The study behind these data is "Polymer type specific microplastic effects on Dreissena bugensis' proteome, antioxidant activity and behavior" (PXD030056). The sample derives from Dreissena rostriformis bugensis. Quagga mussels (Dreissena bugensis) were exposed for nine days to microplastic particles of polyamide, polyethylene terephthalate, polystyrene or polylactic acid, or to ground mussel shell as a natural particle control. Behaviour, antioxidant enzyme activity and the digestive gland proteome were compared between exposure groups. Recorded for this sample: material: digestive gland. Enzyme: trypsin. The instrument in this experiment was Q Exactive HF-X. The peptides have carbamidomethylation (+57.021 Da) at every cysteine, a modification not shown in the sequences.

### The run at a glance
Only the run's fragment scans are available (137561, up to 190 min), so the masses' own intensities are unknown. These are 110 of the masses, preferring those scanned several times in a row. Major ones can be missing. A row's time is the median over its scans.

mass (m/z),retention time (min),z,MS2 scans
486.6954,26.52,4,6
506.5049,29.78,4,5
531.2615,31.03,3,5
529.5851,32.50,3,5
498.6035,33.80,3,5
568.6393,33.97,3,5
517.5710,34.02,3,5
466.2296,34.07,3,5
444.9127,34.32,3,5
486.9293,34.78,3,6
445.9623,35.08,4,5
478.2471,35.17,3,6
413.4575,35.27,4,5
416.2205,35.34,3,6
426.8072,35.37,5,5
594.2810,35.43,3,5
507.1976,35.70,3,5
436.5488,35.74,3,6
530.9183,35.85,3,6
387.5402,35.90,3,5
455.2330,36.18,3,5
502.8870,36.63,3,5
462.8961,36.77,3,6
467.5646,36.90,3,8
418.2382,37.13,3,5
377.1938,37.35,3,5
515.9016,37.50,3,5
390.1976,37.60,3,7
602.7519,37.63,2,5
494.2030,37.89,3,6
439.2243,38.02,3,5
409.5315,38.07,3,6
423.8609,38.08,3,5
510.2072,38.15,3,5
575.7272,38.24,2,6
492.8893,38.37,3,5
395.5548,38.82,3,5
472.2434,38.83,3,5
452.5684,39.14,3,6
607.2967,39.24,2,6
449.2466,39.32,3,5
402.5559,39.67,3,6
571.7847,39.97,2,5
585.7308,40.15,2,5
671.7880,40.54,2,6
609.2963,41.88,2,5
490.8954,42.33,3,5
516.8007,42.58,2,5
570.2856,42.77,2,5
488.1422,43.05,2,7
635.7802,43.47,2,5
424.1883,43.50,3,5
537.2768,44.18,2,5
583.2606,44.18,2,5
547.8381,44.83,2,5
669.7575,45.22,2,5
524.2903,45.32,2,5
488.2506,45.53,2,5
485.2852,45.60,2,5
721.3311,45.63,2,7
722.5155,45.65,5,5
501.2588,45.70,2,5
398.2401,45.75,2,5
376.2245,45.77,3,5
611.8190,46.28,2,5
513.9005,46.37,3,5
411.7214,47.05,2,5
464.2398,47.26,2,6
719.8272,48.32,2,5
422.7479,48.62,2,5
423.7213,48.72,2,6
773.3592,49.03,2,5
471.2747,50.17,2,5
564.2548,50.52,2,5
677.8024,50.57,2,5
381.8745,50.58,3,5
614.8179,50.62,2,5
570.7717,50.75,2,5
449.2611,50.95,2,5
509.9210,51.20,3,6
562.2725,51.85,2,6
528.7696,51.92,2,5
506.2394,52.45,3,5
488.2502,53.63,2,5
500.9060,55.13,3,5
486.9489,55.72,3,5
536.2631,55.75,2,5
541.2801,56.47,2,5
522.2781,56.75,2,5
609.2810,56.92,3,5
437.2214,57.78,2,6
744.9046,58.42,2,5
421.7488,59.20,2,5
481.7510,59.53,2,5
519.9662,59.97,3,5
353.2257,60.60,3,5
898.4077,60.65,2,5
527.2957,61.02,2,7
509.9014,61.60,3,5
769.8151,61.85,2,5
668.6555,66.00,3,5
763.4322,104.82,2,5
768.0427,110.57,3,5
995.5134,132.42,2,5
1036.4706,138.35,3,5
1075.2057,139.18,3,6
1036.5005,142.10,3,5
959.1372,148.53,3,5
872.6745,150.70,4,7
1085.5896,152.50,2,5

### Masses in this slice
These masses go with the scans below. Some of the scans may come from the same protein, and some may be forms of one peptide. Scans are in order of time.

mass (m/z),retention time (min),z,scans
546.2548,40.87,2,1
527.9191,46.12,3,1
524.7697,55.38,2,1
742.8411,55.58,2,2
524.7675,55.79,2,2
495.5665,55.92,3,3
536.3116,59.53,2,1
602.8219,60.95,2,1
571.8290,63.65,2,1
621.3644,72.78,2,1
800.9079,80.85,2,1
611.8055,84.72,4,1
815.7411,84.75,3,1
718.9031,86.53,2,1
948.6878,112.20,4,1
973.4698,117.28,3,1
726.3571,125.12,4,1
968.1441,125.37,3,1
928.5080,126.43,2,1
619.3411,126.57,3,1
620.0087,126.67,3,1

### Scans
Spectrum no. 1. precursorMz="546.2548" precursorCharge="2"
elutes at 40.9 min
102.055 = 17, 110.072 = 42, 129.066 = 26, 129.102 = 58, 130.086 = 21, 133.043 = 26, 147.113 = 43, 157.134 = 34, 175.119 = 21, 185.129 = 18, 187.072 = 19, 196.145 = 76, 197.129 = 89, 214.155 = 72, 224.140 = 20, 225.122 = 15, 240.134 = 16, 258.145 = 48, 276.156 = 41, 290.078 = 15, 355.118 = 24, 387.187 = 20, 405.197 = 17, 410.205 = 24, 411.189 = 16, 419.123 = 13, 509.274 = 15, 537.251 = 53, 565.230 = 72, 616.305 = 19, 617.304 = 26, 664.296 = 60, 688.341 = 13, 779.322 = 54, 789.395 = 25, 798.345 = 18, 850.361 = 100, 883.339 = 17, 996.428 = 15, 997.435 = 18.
Matched peaks: y1 = 147.113 | y2 = 276.156 | y3 = 405.197 | y4 = 565.230 | y5 = 664.296 | y6 = 779.322 | y7 = 850.361 | y1-H2O = 129.102 | y1-NH3 = 130.086 | y2-H2O = 258.145 | y3-H2O = 387.187 | b2-H2O = 224.140 | b2-NH3 = 225.122 | b4-H2O = 410.205 | b4-NH3 = 411.189 | b5-H2O = 509.274 | b7-H2O = 798.345 | a2 = 214.155 | parent-H2O(2+) = 537.251 | int. IA-CO = 157.134 | int. IA = 185.129 | int. AD = 187.072 | int. CE = 290.078 | int. CEE = 419.123 | imm(E) = 102.055 | imm(C(cam)) = 133.043
Putative IDs:
  QIADVCEEK - 0.99
From: Aspartate aminotransferase (DPMN_164092, A0A9D4ESB0, Dreissena polymorpha)

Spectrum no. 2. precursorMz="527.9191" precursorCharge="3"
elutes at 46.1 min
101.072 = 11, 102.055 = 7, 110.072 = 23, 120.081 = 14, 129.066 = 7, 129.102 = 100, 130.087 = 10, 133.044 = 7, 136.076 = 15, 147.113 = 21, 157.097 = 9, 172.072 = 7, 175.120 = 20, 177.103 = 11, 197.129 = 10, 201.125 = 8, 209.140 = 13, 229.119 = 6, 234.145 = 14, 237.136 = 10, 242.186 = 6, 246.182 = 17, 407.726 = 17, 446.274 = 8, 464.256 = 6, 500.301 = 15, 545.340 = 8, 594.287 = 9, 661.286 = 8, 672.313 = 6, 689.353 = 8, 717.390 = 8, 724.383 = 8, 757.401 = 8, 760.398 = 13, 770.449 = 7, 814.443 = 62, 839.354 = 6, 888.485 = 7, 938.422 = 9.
Matched peaks: y1 = 147.113 | y2 = 234.145 | y7 = 839.354 | y8 = 938.422 | b2 = 157.097 | y1-NH3 = 130.087 | b7-H2O = 724.383 | a2 = 129.102 | imm(C(cam)) = 133.044
Putative IDs:
  VGNLCVVCKDSDSK selected as M+1 - 0.90
From: Aspartate aminotransferase (DPMN_164092, A0A9D4ESB0, Dreissena polymorpha)

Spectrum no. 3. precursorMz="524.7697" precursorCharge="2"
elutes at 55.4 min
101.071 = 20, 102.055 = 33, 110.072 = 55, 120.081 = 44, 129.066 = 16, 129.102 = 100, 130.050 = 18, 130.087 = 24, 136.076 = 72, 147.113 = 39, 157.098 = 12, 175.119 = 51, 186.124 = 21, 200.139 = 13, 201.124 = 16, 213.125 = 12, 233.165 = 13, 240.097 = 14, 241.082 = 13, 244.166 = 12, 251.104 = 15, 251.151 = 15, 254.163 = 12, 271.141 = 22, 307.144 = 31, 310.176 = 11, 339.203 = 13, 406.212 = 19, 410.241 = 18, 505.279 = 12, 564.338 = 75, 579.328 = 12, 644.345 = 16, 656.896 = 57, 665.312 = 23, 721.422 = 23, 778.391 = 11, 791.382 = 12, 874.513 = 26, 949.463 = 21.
Matched peaks: y1 = 147.113 | y2 = 307.144 | y3 = 406.212 | y4 = 505.279 | y5 = 665.312 | y6 = 778.391 | y8 = 949.463 | b2 = 157.098 | b3 = 271.141 | y1-NH3 = 130.087 | a2 = 129.102
Putative IDs:
  VGNLCVVCK - 0.99
From: Aspartate aminotransferase (DPMN_164092, A0A9D4ESB0, Dreissena polymorpha)

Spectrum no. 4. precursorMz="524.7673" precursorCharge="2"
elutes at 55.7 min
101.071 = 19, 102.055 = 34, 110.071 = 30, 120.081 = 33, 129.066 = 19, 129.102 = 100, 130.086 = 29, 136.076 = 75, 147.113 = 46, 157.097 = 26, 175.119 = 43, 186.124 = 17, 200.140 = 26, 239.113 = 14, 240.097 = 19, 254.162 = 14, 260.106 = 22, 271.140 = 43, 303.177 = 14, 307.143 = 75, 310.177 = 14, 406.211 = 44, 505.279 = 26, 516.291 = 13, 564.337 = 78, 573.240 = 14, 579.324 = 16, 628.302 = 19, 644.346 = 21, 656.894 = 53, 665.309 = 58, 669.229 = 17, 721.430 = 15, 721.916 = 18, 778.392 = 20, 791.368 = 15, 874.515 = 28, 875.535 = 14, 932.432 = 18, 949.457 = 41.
The same precursor as scan 3 and at about the same time. The peaks in common include scan 3's b3, y1, y2, y3, y4, y5, y6 and y8.
Matched peaks: y1 = 147.113 | y2 = 307.143 | y3 = 406.211 | y4 = 505.279 | y5 = 665.309 | y6 = 778.392 | y8 = 949.457 | b2 = 157.097 | b3 = 271.140 | y1-NH3 = 130.086 | y8-NH3 = 932.432 | a2 = 129.102 | int. CV = 260.106
Putative IDs:
  VGNLCVVCK - 0.99
From: Aspartate aminotransferase (DPMN_164092, A0A9D4ESB0, Dreissena polymorpha)

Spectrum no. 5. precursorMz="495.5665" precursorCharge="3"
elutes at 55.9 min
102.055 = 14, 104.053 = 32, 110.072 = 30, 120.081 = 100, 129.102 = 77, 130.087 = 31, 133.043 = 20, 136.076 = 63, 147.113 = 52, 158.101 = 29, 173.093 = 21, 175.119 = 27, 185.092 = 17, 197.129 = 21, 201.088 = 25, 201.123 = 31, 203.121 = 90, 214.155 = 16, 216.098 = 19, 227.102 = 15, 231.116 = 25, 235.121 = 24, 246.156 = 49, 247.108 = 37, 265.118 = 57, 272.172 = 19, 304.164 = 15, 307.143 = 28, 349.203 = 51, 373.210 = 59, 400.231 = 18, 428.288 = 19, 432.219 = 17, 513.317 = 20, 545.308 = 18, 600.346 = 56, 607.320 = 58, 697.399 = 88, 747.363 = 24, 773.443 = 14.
Matched peaks: y1 = 147.113 | y3 = 373.210 | y5 = 607.320 | y5(2+) = 304.164 | b2 = 231.116 | y1-H2O = 129.102 | y1-NH3 = 130.087 | a2 = 203.121 | imm(E) = 102.055 | imm(M) = 104.053 | imm(H) = 110.072 | imm(F) = 120.081
Putative IDs:
  MVAEFNADPHPEK - 0.90
From: Aspartate aminotransferase (DPMN_164092, A0A9D4ESB0, Dreissena polymorpha)

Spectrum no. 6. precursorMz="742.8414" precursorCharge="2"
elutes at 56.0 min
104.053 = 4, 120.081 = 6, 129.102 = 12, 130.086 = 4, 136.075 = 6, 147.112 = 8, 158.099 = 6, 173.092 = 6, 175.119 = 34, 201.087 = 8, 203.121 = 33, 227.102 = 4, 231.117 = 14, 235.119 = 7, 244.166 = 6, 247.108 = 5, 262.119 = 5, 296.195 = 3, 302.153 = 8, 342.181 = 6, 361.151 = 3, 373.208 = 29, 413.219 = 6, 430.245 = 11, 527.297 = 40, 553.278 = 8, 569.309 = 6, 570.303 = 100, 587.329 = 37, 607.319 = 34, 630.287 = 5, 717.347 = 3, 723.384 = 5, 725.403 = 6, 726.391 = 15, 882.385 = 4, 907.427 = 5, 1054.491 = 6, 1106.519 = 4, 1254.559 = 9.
Same neutral mass as scan 5, at another charge and at about the same time. Recurring here: that scan's b2, y1, y3 and y5.
Matched peaks: y1 = 147.112 | y3 = 373.208 | y5 = 607.319 | y8 = 907.427 | y9 = 1054.491 | b2 = 231.117 | b3 = 302.153 | y1-H2O = 129.102 | y1-NH3 = 130.086 | a2 = 203.121 | imm(M) = 104.053 | imm(F) = 120.081
Putative IDs:
  MVAEFNADPHPEK - 0.99
From: Aspartate aminotransferase (DPMN_164092, A0A9D4ESB0, Dreissena polymorpha)

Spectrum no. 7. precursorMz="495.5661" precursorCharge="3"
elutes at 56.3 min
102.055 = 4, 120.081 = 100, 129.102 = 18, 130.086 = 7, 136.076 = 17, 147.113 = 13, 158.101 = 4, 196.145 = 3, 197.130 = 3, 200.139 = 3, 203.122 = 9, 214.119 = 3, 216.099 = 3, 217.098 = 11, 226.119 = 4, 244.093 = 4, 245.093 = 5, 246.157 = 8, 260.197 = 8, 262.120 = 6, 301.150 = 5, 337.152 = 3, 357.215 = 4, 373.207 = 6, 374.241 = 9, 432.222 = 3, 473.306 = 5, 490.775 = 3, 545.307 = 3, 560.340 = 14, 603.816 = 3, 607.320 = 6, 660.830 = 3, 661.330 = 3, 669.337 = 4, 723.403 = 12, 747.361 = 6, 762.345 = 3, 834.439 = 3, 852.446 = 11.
The same precursor as scan 5 and at about the same time. The peaks in common include that scan's y1, y3 and y5.
Matched peaks: y1 = 147.113 | y3 = 373.207 | y5 = 607.320 | y1-H2O = 129.102 | y1-NH3 = 130.086 | a2 = 203.122 | int. FN = 262.120 | imm(E) = 102.055 | imm(F) = 120.081
Putative IDs:
  MVAEFNADPHPEK - 0.90
From: Aspartate aminotransferase (DPMN_164092, A0A9D4ESB0, Dreissena polymorpha)

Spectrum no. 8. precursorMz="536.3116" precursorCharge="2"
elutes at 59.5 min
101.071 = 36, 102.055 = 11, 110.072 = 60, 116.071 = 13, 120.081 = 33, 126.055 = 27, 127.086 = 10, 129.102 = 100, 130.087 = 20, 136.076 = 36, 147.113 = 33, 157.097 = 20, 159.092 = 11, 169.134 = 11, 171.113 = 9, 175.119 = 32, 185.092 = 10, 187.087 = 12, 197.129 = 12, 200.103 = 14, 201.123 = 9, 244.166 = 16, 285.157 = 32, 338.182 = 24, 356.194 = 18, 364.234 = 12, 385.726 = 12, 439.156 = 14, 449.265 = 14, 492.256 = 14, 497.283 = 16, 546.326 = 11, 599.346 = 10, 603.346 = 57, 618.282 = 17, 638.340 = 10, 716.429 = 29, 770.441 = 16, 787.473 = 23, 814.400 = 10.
Matched peaks: y1 = 147.113 | y6 = 546.326 | y7 = 603.346 | y8 = 716.429 | y9 = 787.473 | b2 = 157.097 | b3 = 285.157 | b4 = 356.194 | y1-NH3 = 130.087 | y9-NH3 = 770.441 | y9-NH3(2+) = 385.726 | y10-H2O(2+) = 449.265 | b4-H2O = 338.182 | a2 = 129.102 | int. LG = 171.113 | int. QA = 200.103 | imm(Q) = 101.071
Putative IDs:
  GVQALGGTGALK - 0.99
From: Aspartate aminotransferase (DPMN_164092, A0A9D4ESB0, Dreissena polymorpha)

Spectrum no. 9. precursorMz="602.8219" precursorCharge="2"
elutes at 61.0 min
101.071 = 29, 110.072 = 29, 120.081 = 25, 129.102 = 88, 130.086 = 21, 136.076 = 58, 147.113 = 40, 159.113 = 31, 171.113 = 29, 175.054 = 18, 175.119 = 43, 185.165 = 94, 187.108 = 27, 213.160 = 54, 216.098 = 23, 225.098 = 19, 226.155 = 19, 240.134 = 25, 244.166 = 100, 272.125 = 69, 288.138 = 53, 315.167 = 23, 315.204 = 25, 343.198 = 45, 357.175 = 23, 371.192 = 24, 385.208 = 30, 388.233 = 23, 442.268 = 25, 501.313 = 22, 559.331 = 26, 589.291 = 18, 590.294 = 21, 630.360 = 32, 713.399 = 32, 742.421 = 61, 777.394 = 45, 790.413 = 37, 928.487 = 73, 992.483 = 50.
Matched peaks: y1 = 175.119 | y3 = 388.233 | y4 = 501.313 | y5 = 630.360 | y6 = 777.394 | y8 = 992.483 | b2 = 213.160 | y6-CH4SO = 713.399 | y8-CH4SO = 928.487 | a2 = 185.165 | int. ELN = 357.175 | imm(Q) = 101.071
Putative IDs:
  VLSQM(+15.99)ELNVR - 0.99
From: Aspartate aminotransferase (DPMN_164092, A0A9D4ESB0, Dreissena polymorpha)

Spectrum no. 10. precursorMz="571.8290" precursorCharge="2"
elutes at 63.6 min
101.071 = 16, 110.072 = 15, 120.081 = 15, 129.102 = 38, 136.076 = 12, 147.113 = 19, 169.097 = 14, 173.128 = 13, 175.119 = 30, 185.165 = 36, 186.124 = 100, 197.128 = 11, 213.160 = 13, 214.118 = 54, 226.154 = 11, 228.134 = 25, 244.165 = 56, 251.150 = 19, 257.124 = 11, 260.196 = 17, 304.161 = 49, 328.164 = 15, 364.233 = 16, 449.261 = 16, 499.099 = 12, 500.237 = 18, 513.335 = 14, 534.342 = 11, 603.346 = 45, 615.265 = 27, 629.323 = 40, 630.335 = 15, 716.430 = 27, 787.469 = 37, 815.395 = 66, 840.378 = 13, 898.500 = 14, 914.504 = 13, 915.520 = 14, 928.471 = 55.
Against scan 8, this peptide measures about 71.03 Da heavier. Shared peaks include scan 8's y1, y7, y8 and y9. Shifted by that mass: that scan's b2 to 228.134 (b3 here).
Matched peaks: y1 = 147.113 | y2 = 260.196 | y7 = 603.346 | y8 = 716.430 | y9 = 787.469 | y10 = 915.520 | b3 = 228.134 | y1-H2O = 129.102 | y10-NH3 = 898.500 | y10-H2O(2+) = 449.261 | a2 = 101.071
Putative IDs:
  AGVQALGGTGALK - 0.99
From: Aspartate aminotransferase (DPMN_164092, A0A9D4ESB0, Dreissena polymorpha)

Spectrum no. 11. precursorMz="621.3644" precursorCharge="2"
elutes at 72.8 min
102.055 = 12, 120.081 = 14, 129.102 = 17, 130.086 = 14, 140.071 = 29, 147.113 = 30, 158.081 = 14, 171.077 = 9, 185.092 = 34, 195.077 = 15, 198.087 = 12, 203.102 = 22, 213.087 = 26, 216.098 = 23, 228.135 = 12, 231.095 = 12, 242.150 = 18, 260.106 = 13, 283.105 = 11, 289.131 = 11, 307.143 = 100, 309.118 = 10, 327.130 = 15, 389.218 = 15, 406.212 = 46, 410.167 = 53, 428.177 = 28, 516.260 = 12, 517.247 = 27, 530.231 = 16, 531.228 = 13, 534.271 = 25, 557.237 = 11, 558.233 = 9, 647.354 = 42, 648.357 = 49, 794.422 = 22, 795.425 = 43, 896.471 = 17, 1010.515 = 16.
Matched peaks: y1 = 147.113 | b3 = 228.135 | y1-H2O = 129.102 | y1-NH3 = 130.086
Putative IDs:
  VAGVQALGGTGALK - 0.60
From: Aspartate aminotransferase (DPMN_164092, A0A9D4ESB0, Dreissena polymorpha), if the peptide is right

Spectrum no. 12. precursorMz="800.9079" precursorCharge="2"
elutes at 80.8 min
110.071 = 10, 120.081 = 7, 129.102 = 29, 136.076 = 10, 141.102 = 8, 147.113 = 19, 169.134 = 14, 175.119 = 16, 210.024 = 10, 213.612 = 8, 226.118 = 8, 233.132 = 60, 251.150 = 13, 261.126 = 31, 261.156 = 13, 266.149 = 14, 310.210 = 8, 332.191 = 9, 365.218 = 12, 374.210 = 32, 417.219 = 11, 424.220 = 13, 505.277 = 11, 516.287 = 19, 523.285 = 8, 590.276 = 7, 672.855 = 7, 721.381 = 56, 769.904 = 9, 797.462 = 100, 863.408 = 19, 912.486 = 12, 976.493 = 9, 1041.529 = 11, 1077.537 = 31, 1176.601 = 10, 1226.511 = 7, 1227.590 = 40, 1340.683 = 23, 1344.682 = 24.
Matched peaks: y1 = 175.119 | y3 = 417.219 | y4 = 516.287 | y7 = 797.462 | y8 = 912.486 | y9 = 1041.529 | y11 = 1227.590 | y12 = 1340.683 | b2 = 261.126 | b3 = 374.210 | b3-CH4SO = 310.210 | a2 = 233.132
Putative IDs:
  M(+15.99)ILGEEDPAIVQNR - 0.90
From: Aspartate aminotransferase (DPMN_164092, A0A9D4ESB0, Dreissena polymorpha)

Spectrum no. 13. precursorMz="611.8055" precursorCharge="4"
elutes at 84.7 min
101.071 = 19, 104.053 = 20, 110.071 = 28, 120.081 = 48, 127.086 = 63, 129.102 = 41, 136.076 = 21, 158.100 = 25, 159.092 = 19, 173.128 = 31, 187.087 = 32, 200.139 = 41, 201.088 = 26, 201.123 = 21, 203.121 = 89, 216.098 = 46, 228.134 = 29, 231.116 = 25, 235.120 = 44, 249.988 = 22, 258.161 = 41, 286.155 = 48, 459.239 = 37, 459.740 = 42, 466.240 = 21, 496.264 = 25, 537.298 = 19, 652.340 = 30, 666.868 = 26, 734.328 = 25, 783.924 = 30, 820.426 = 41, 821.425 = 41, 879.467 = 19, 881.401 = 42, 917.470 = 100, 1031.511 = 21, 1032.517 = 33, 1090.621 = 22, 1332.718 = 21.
Relative to scan 5, this peptide measures about 959.52 Da heavier. Recurring here: scan 5's b2. Shifted by that mass, divided by the ion's charge: that scan's y3 to 1332.718 (y12 here), y5(2+) to 783.924 (y14(2+) here).
Matched peaks: y4 = 466.240 | y6 = 652.340 | y8 = 879.467 | y12 = 1332.718 | y12(2+) = 666.868 | y14(2+) = 783.924 | b2 = 231.116 | a2 = 203.121 | int. VGA = 228.134 | imm(M) = 104.053 | imm(H) = 110.071 | imm(F) = 120.081 | imm(Y) = 136.076
Putative IDs:
  MVAEFNADPHPEKVNLSVGAYR - 0.90
From: Aspartate aminotransferase (DPMN_164092, A0A9D4ESB0, Dreissena polymorpha)

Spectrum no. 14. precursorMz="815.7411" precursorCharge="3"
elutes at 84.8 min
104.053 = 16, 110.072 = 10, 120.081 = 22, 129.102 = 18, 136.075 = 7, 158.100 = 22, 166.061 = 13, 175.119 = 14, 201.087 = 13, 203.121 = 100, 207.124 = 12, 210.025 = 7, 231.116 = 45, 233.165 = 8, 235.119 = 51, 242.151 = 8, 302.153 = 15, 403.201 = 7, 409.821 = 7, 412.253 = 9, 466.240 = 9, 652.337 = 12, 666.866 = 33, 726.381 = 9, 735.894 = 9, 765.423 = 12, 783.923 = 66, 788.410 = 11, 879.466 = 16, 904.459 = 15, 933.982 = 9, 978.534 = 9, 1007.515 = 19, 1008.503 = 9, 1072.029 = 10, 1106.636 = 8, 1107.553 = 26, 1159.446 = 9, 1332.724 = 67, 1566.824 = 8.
Matched peaks: y1 = 175.119 | y4 = 466.240 | y6 = 652.337 | y7 = 765.423 | y8 = 879.466 | y9 = 978.534 | y10 = 1106.636 | y12 = 1332.724 | y12(2+) = 666.866 | y14 = 1566.824 | y14(2+) = 783.923 | y17(2+) = 933.982 | y18(2+) = 1007.515 | y19(2+) = 1072.029 | y20(2+) = 1107.553 | b2 = 231.116 | b3 = 302.153 | a2 = 203.121 | int. AE = 201.087 | int. PH-CO = 207.124 | int. PH = 235.119 | imm(M) = 104.053 | imm(H) = 110.072 | imm(F) = 120.081 | imm(Y) = 136.075
Putative IDs:
  MVAEFNADPHPEKVNLSVGAYR selected as M+1 - 0.99
From: Aspartate aminotransferase (DPMN_164092, A0A9D4ESB0, Dreissena polymorpha)

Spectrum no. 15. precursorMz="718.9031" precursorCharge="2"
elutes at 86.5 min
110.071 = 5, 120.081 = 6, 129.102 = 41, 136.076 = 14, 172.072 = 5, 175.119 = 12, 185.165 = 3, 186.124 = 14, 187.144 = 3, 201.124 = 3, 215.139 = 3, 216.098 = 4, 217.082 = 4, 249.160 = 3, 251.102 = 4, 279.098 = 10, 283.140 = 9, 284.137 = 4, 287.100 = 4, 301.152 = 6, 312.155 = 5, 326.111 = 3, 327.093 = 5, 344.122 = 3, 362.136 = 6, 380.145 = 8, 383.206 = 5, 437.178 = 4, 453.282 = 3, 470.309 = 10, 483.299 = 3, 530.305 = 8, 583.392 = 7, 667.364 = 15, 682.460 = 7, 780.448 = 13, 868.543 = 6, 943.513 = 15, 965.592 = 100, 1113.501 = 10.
Matched peaks: y1 = 175.119 | y4 = 470.309 | y5 = 583.392 | y6 = 682.460 | y7 = 868.543 | y8 = 965.592 | y8(2+) = 483.299 | b2 = 172.072 | b3 = 287.100 | b4 = 344.122 | y4-NH3 = 453.282 | b4-H2O = 326.111 | b4-NH3 = 327.093 | int. GK = 186.124 | int. DGK = 301.152 | int. PWV = 383.206
Putative IDs:
  GNDGKPWVLPVVR - 0.99
From: Aspartate aminotransferase (DPMN_164092, A0A9D4ESB0, Dreissena polymorpha)

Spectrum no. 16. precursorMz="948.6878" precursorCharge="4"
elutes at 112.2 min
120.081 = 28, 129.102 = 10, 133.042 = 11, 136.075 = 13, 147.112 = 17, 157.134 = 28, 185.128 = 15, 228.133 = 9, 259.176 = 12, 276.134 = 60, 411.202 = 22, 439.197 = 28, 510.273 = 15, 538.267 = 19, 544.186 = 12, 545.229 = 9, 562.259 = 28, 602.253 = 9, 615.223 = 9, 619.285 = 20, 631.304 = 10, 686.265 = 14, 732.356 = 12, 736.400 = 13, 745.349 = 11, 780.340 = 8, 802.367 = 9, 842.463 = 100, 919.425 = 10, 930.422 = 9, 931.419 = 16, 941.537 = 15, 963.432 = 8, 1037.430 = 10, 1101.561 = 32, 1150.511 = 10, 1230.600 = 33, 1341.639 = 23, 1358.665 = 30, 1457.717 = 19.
Matched peaks: y1 = 147.112 | y23(2+) = 1341.639 | y32(4+) = 930.422 | b2 = 185.128 | y1-H2O = 129.102 | a2 = 157.134 | imm(F) = 120.081 | imm(C(cam)) = 133.042 | imm(Y) = 136.075
Putative IDs:
  AIGCPGNWDHIVQQQGMFSYTGLNEHQSEQMVK selected as M+2 - 0.55
From: Aspartate aminotransferase (DPMN_164092, A0A9D4ESB0, Dreissena polymorpha), if the peptide is right

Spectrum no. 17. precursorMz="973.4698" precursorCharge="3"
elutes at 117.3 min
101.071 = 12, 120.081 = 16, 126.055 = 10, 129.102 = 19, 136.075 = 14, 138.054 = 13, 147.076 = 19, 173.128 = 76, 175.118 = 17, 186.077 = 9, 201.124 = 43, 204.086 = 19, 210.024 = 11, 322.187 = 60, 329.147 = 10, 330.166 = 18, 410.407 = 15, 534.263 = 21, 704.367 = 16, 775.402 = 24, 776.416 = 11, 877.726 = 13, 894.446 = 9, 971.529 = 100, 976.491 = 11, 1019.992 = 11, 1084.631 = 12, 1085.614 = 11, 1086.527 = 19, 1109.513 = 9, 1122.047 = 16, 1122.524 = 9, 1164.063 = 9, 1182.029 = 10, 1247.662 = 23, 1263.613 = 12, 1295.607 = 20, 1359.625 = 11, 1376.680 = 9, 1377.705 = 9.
Matched peaks: y1 = 175.118 | y2 = 322.187 | y4 = 534.263 | y6 = 704.367 | y7 = 775.402 | y9 = 971.529 | y10 = 1084.631 | y11 = 1247.662 | y19(2+) = 1086.527 | y20(2+) = 1122.047 | y24(2+) = 1359.625 | b2 = 201.124 | b3 = 330.166 | y17-H2O(2+) = 976.491 | a2 = 173.128 | imm(Q) = 101.071 | imm(F) = 120.081 | imm(Y) = 136.075
Putative IDs:
  TVEAQM(+15.99)ASDQTLNHEYLPVAGLPDFR - 0.90
From: Aspartate aminotransferase (DPMN_164092, A0A9D4ESB0, Dreissena polymorpha)

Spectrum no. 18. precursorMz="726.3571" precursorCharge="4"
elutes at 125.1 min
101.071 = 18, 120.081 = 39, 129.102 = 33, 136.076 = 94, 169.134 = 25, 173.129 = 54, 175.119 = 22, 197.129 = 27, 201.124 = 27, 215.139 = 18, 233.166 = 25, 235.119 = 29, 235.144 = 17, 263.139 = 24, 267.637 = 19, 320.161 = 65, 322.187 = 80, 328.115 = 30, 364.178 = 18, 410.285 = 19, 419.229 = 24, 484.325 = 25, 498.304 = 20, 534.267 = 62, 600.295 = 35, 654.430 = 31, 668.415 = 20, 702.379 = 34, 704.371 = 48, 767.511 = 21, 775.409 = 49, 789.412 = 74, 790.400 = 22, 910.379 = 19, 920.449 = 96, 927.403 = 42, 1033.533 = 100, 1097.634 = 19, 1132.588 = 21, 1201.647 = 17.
Relative to scan 17, this peptide measures about 15.99 Da lighter. Recurring here: that scan's b2, y1, y2, y4, y6 and y7.
Matched peaks: y1 = 175.119 | y2 = 322.187 | y4 = 534.267 | y4(2+) = 267.637 | y6 = 704.371 | y7 = 775.409 | b2 = 201.124 | a2 = 173.129 | imm(Q) = 101.071 | imm(F) = 120.081 | imm(Y) = 136.076
Putative IDs:
  TVEAQMASDQTLNHEYLPVAGLPDFR - 0.60
From: Aspartate aminotransferase (DPMN_164092, A0A9D4ESB0, Dreissena polymorpha), if the peptide is right

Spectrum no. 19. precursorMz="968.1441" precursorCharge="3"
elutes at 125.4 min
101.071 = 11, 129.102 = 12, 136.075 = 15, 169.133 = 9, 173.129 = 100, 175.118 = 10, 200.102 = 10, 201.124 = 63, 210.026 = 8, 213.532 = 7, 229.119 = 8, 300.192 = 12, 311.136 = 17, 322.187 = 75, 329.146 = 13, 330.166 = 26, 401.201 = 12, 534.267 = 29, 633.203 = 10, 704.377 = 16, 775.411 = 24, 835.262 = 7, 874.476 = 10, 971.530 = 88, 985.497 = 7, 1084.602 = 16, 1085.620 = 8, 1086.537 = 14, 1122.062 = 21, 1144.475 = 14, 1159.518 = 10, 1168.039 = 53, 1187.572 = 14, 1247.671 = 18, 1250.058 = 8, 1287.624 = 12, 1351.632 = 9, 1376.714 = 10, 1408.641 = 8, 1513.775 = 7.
Relative to scan 17, the neutral mass is about 15.98 Da lighter. Recurring here: that scan's y2, y4, y6, y7, y9, y11, y19(2+) and y20(2+). Moved by the same mass, divided by the ion's charge: scan 17's y24(2+) to 1351.632.
Matched peaks: y1 = 175.118 | y2 = 322.187 | y4 = 534.267 | y6 = 704.377 | y7 = 775.411 | y8 = 874.476 | y9 = 971.530 | y10 = 1084.602 | y11 = 1247.671 | y12 = 1376.714 | y13 = 1513.775 | y17(2+) = 985.497 | y19(2+) = 1086.537 | y20(2+) = 1122.062 | y21(2+) = 1187.572 | y24(2+) = 1351.632 | b2 = 201.124 | b3 = 330.166 | b4 = 401.201 | b11-H2O = 1144.475 | a2 = 173.129 | int. AQ = 200.102 | int. VE = 229.119 | int. EAQ-H2O = 311.136 | int. EAQ = 329.146 | imm(Q) = 101.071 | imm(Y) = 136.075
Putative IDs:
  TVEAQMASDQTLNHEYLPVAGLPDFR - 0.99
From: Aspartate aminotransferase (DPMN_164092, A0A9D4ESB0, Dreissena polymorpha)

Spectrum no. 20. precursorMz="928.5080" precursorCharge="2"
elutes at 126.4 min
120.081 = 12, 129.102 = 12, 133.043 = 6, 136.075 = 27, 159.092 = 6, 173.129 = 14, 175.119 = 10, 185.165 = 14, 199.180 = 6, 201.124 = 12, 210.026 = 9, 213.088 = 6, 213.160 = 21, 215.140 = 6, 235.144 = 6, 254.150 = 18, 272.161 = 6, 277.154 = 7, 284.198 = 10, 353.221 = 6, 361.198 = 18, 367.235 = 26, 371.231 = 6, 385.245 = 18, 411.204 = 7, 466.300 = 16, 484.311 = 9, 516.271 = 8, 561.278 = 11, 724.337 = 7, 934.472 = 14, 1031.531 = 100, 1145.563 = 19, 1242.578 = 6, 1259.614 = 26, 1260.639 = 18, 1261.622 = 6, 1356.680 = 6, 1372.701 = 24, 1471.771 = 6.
Matched peaks: y1 = 175.119 | y2 = 361.198 | y4 = 561.278 | y5 = 724.337 | y7 = 934.472 | y8 = 1031.531 | y8(2+) = 516.271 | y9 = 1145.563 | y10 = 1259.614 | y11 = 1372.701 | y12 = 1471.771 | b2 = 213.160 | b3 = 284.198 | b4 = 385.245 | b5 = 484.311 | y10-NH3 = 1242.578 | b4-H2O = 367.235 | b5-H2O = 466.300 | a2 = 185.165 | int. TV-CO = 173.129 | int. TV = 201.124 | int. VAT-H2O = 254.150 | int. VAT = 272.161 | int. LY = 277.154 | int. VATV = 371.231 | imm(Y) = 136.075 | imm(W) = 159.092
Putative IDs:
  IVATVLNNPPLYAEWR - 0.99
From: Aspartate aminotransferase (DPMN_164092, A0A9D4ESB0, Dreissena polymorpha)

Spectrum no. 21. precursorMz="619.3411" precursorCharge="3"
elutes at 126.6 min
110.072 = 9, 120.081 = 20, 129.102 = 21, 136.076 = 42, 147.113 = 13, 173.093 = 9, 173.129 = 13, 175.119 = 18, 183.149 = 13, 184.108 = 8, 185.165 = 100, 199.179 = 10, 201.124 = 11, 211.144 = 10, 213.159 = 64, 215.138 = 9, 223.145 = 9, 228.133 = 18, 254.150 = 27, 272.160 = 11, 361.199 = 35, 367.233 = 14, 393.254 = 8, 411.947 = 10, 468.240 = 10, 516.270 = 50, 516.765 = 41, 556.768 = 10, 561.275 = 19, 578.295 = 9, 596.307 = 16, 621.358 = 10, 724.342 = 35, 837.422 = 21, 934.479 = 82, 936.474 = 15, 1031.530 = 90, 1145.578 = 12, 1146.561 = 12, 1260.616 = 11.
Same neutral mass as scan 20, in a different charge state and at about the same time. Recurring here: scan 20's y1, y2, y4, y5, y7, y8, y8(2+) and y9.
Matched peaks: y1 = 175.119 | y2 = 361.199 | y4 = 561.275 | y5 = 724.342 | y6 = 837.422 | y7 = 934.479 | y8 = 1031.530 | y8(2+) = 516.270 | y9 = 1145.578 | b2 = 213.159 | b4-H2O = 367.233 | a2 = 185.165 | int. AT = 173.093 | int. TV-CO = 173.129 | int. PL-CO = 183.149 | int. TV = 201.124 | int. PL = 211.144 | int. LN = 228.133 | int. VAT-H2O = 254.150 | int. VAT = 272.160 | imm(Y) = 136.076
Putative IDs:
  IVATVLNNPPLYAEWR - 0.99
From: Aspartate aminotransferase (DPMN_164092, A0A9D4ESB0, Dreissena polymorpha)

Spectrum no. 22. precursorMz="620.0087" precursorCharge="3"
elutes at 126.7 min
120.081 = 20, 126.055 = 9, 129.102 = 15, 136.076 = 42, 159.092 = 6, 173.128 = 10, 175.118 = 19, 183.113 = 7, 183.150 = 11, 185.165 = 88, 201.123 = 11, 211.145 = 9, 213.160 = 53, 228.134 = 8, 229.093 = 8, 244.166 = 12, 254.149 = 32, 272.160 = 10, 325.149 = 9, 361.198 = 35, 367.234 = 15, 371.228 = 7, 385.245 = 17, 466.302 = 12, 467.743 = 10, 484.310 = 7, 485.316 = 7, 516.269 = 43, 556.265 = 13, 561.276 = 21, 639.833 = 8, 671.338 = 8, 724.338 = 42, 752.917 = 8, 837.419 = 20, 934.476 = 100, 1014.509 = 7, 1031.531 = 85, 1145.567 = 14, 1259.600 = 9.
Matched peaks: y1 = 175.118 | y2 = 361.198 | y4 = 561.276 | y5 = 724.338 | y6 = 837.419 | y7 = 934.476 | y7(2+) = 467.743 | y8 = 1031.531 | y8(2+) = 516.269 | y9 = 1145.567 | y10 = 1259.600 | b2 = 213.160 | b4 = 385.245 | b5 = 484.310 | y8-NH3 = 1014.509 | b4-H2O = 367.234 | b5-H2O = 466.302 | a2 = 185.165 | int. TV-CO = 173.128 | int. TV-H2O = 183.113 | int. PL-CO = 183.150 | int. TV = 201.123 | int. PL = 211.145 | int. LN = 228.134 | int. NN = 229.093 | int. VAT-H2O = 254.149 | int. VAT = 272.160 | int. VATV = 371.228 | int. PPLYAE = 671.338 | imm(Y) = 136.076 | imm(W) = 159.092
Putative IDs:
  IVATVLNNPPLYAEWR selected as M+2 - 0.99
From: Aspartate aminotransferase (DPMN_164092, A0A9D4ESB0, Dreissena polymorpha)

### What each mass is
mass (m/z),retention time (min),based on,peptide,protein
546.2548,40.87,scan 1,QIADVCEEK,Aspartate aminotransferase (A0A9D4ESB0)
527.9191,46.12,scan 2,VGNLCVVCKDSDSK selected as M+1,Aspartate aminotransferase (A0A9D4ESB0)
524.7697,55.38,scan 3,VGNLCVVCK,Aspartate aminotransferase (A0A9D4ESB0)
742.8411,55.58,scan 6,MVAEFNADPHPEK,Aspartate aminotransferase (A0A9D4ESB0)
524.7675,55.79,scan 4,VGNLCVVCK,Aspartate aminotransferase (A0A9D4ESB0)
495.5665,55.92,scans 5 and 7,MVAEFNADPHPEK,Aspartate aminotransferase (A0A9D4ESB0)
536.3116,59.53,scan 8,GVQALGGTGALK,Aspartate aminotransferase (A0A9D4ESB0)
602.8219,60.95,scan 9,VLSQM(+15.99)ELNVR,Aspartate aminotransferase (A0A9D4ESB0)
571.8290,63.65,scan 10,AGVQALGGTGALK,Aspartate aminotransferase (A0A9D4ESB0)
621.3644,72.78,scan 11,VAGVQALGGTGALK (uncertain),"Aspartate aminotransferase (A0A9D4ESB0), if the peptide is right"
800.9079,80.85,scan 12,M(+15.99)ILGEEDPAIVQNR,Aspartate aminotransferase (A0A9D4ESB0)
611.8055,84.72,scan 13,MVAEFNADPHPEKVNLSVGAYR,Aspartate aminotransferase (A0A9D4ESB0)
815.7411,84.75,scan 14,MVAEFNADPHPEKVNLSVGAYR selected as M+1,Aspartate aminotransferase (A0A9D4ESB0)
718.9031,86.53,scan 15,GNDGKPWVLPVVR,Aspartate aminotransferase (A0A9D4ESB0)
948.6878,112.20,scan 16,AIGCPGNWDHIVQQQGMFSYTGLNEHQSEQMVK selected as M+2 (uncertain),"Aspartate aminotransferase (A0A9D4ESB0), if the peptide is right"
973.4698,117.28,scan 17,TVEAQM(+15.99)ASDQTLNHEYLPVAGLPDFR,Aspartate aminotransferase (A0A9D4ESB0)
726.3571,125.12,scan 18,TVEAQMASDQTLNHEYLPVAGLPDFR (uncertain),"Aspartate aminotransferase (A0A9D4ESB0), if the peptide is right"
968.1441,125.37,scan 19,TVEAQMASDQTLNHEYLPVAGLPDFR,Aspartate aminotransferase (A0A9D4ESB0)
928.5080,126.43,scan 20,IVATVLNNPPLYAEWR,Aspartate aminotransferase (A0A9D4ESB0)
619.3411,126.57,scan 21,IVATVLNNPPLYAEWR,Aspartate aminotransferase (A0A9D4ESB0)
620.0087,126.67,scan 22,IVATVLNNPPLYAEWR selected as M+2,Aspartate aminotransferase (A0A9D4ESB0)

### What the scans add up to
- Scans 1, 2, 3, 4, 5, 6, 7, 8, 9, 10, 12, 13, 14, 15, 17, 19, 20, 21 and 22: 12 peptides of Aspartate aminotransferase (DPMN_164092, A0A9D4ESB0, Dreissena polymorpha). These scans cover residues 19-79, 85-98, 100-112, 200-208, 260-273, 276-285 and 298-313 of its 412 residues. Scans 11, 16 and 18 may belong here too.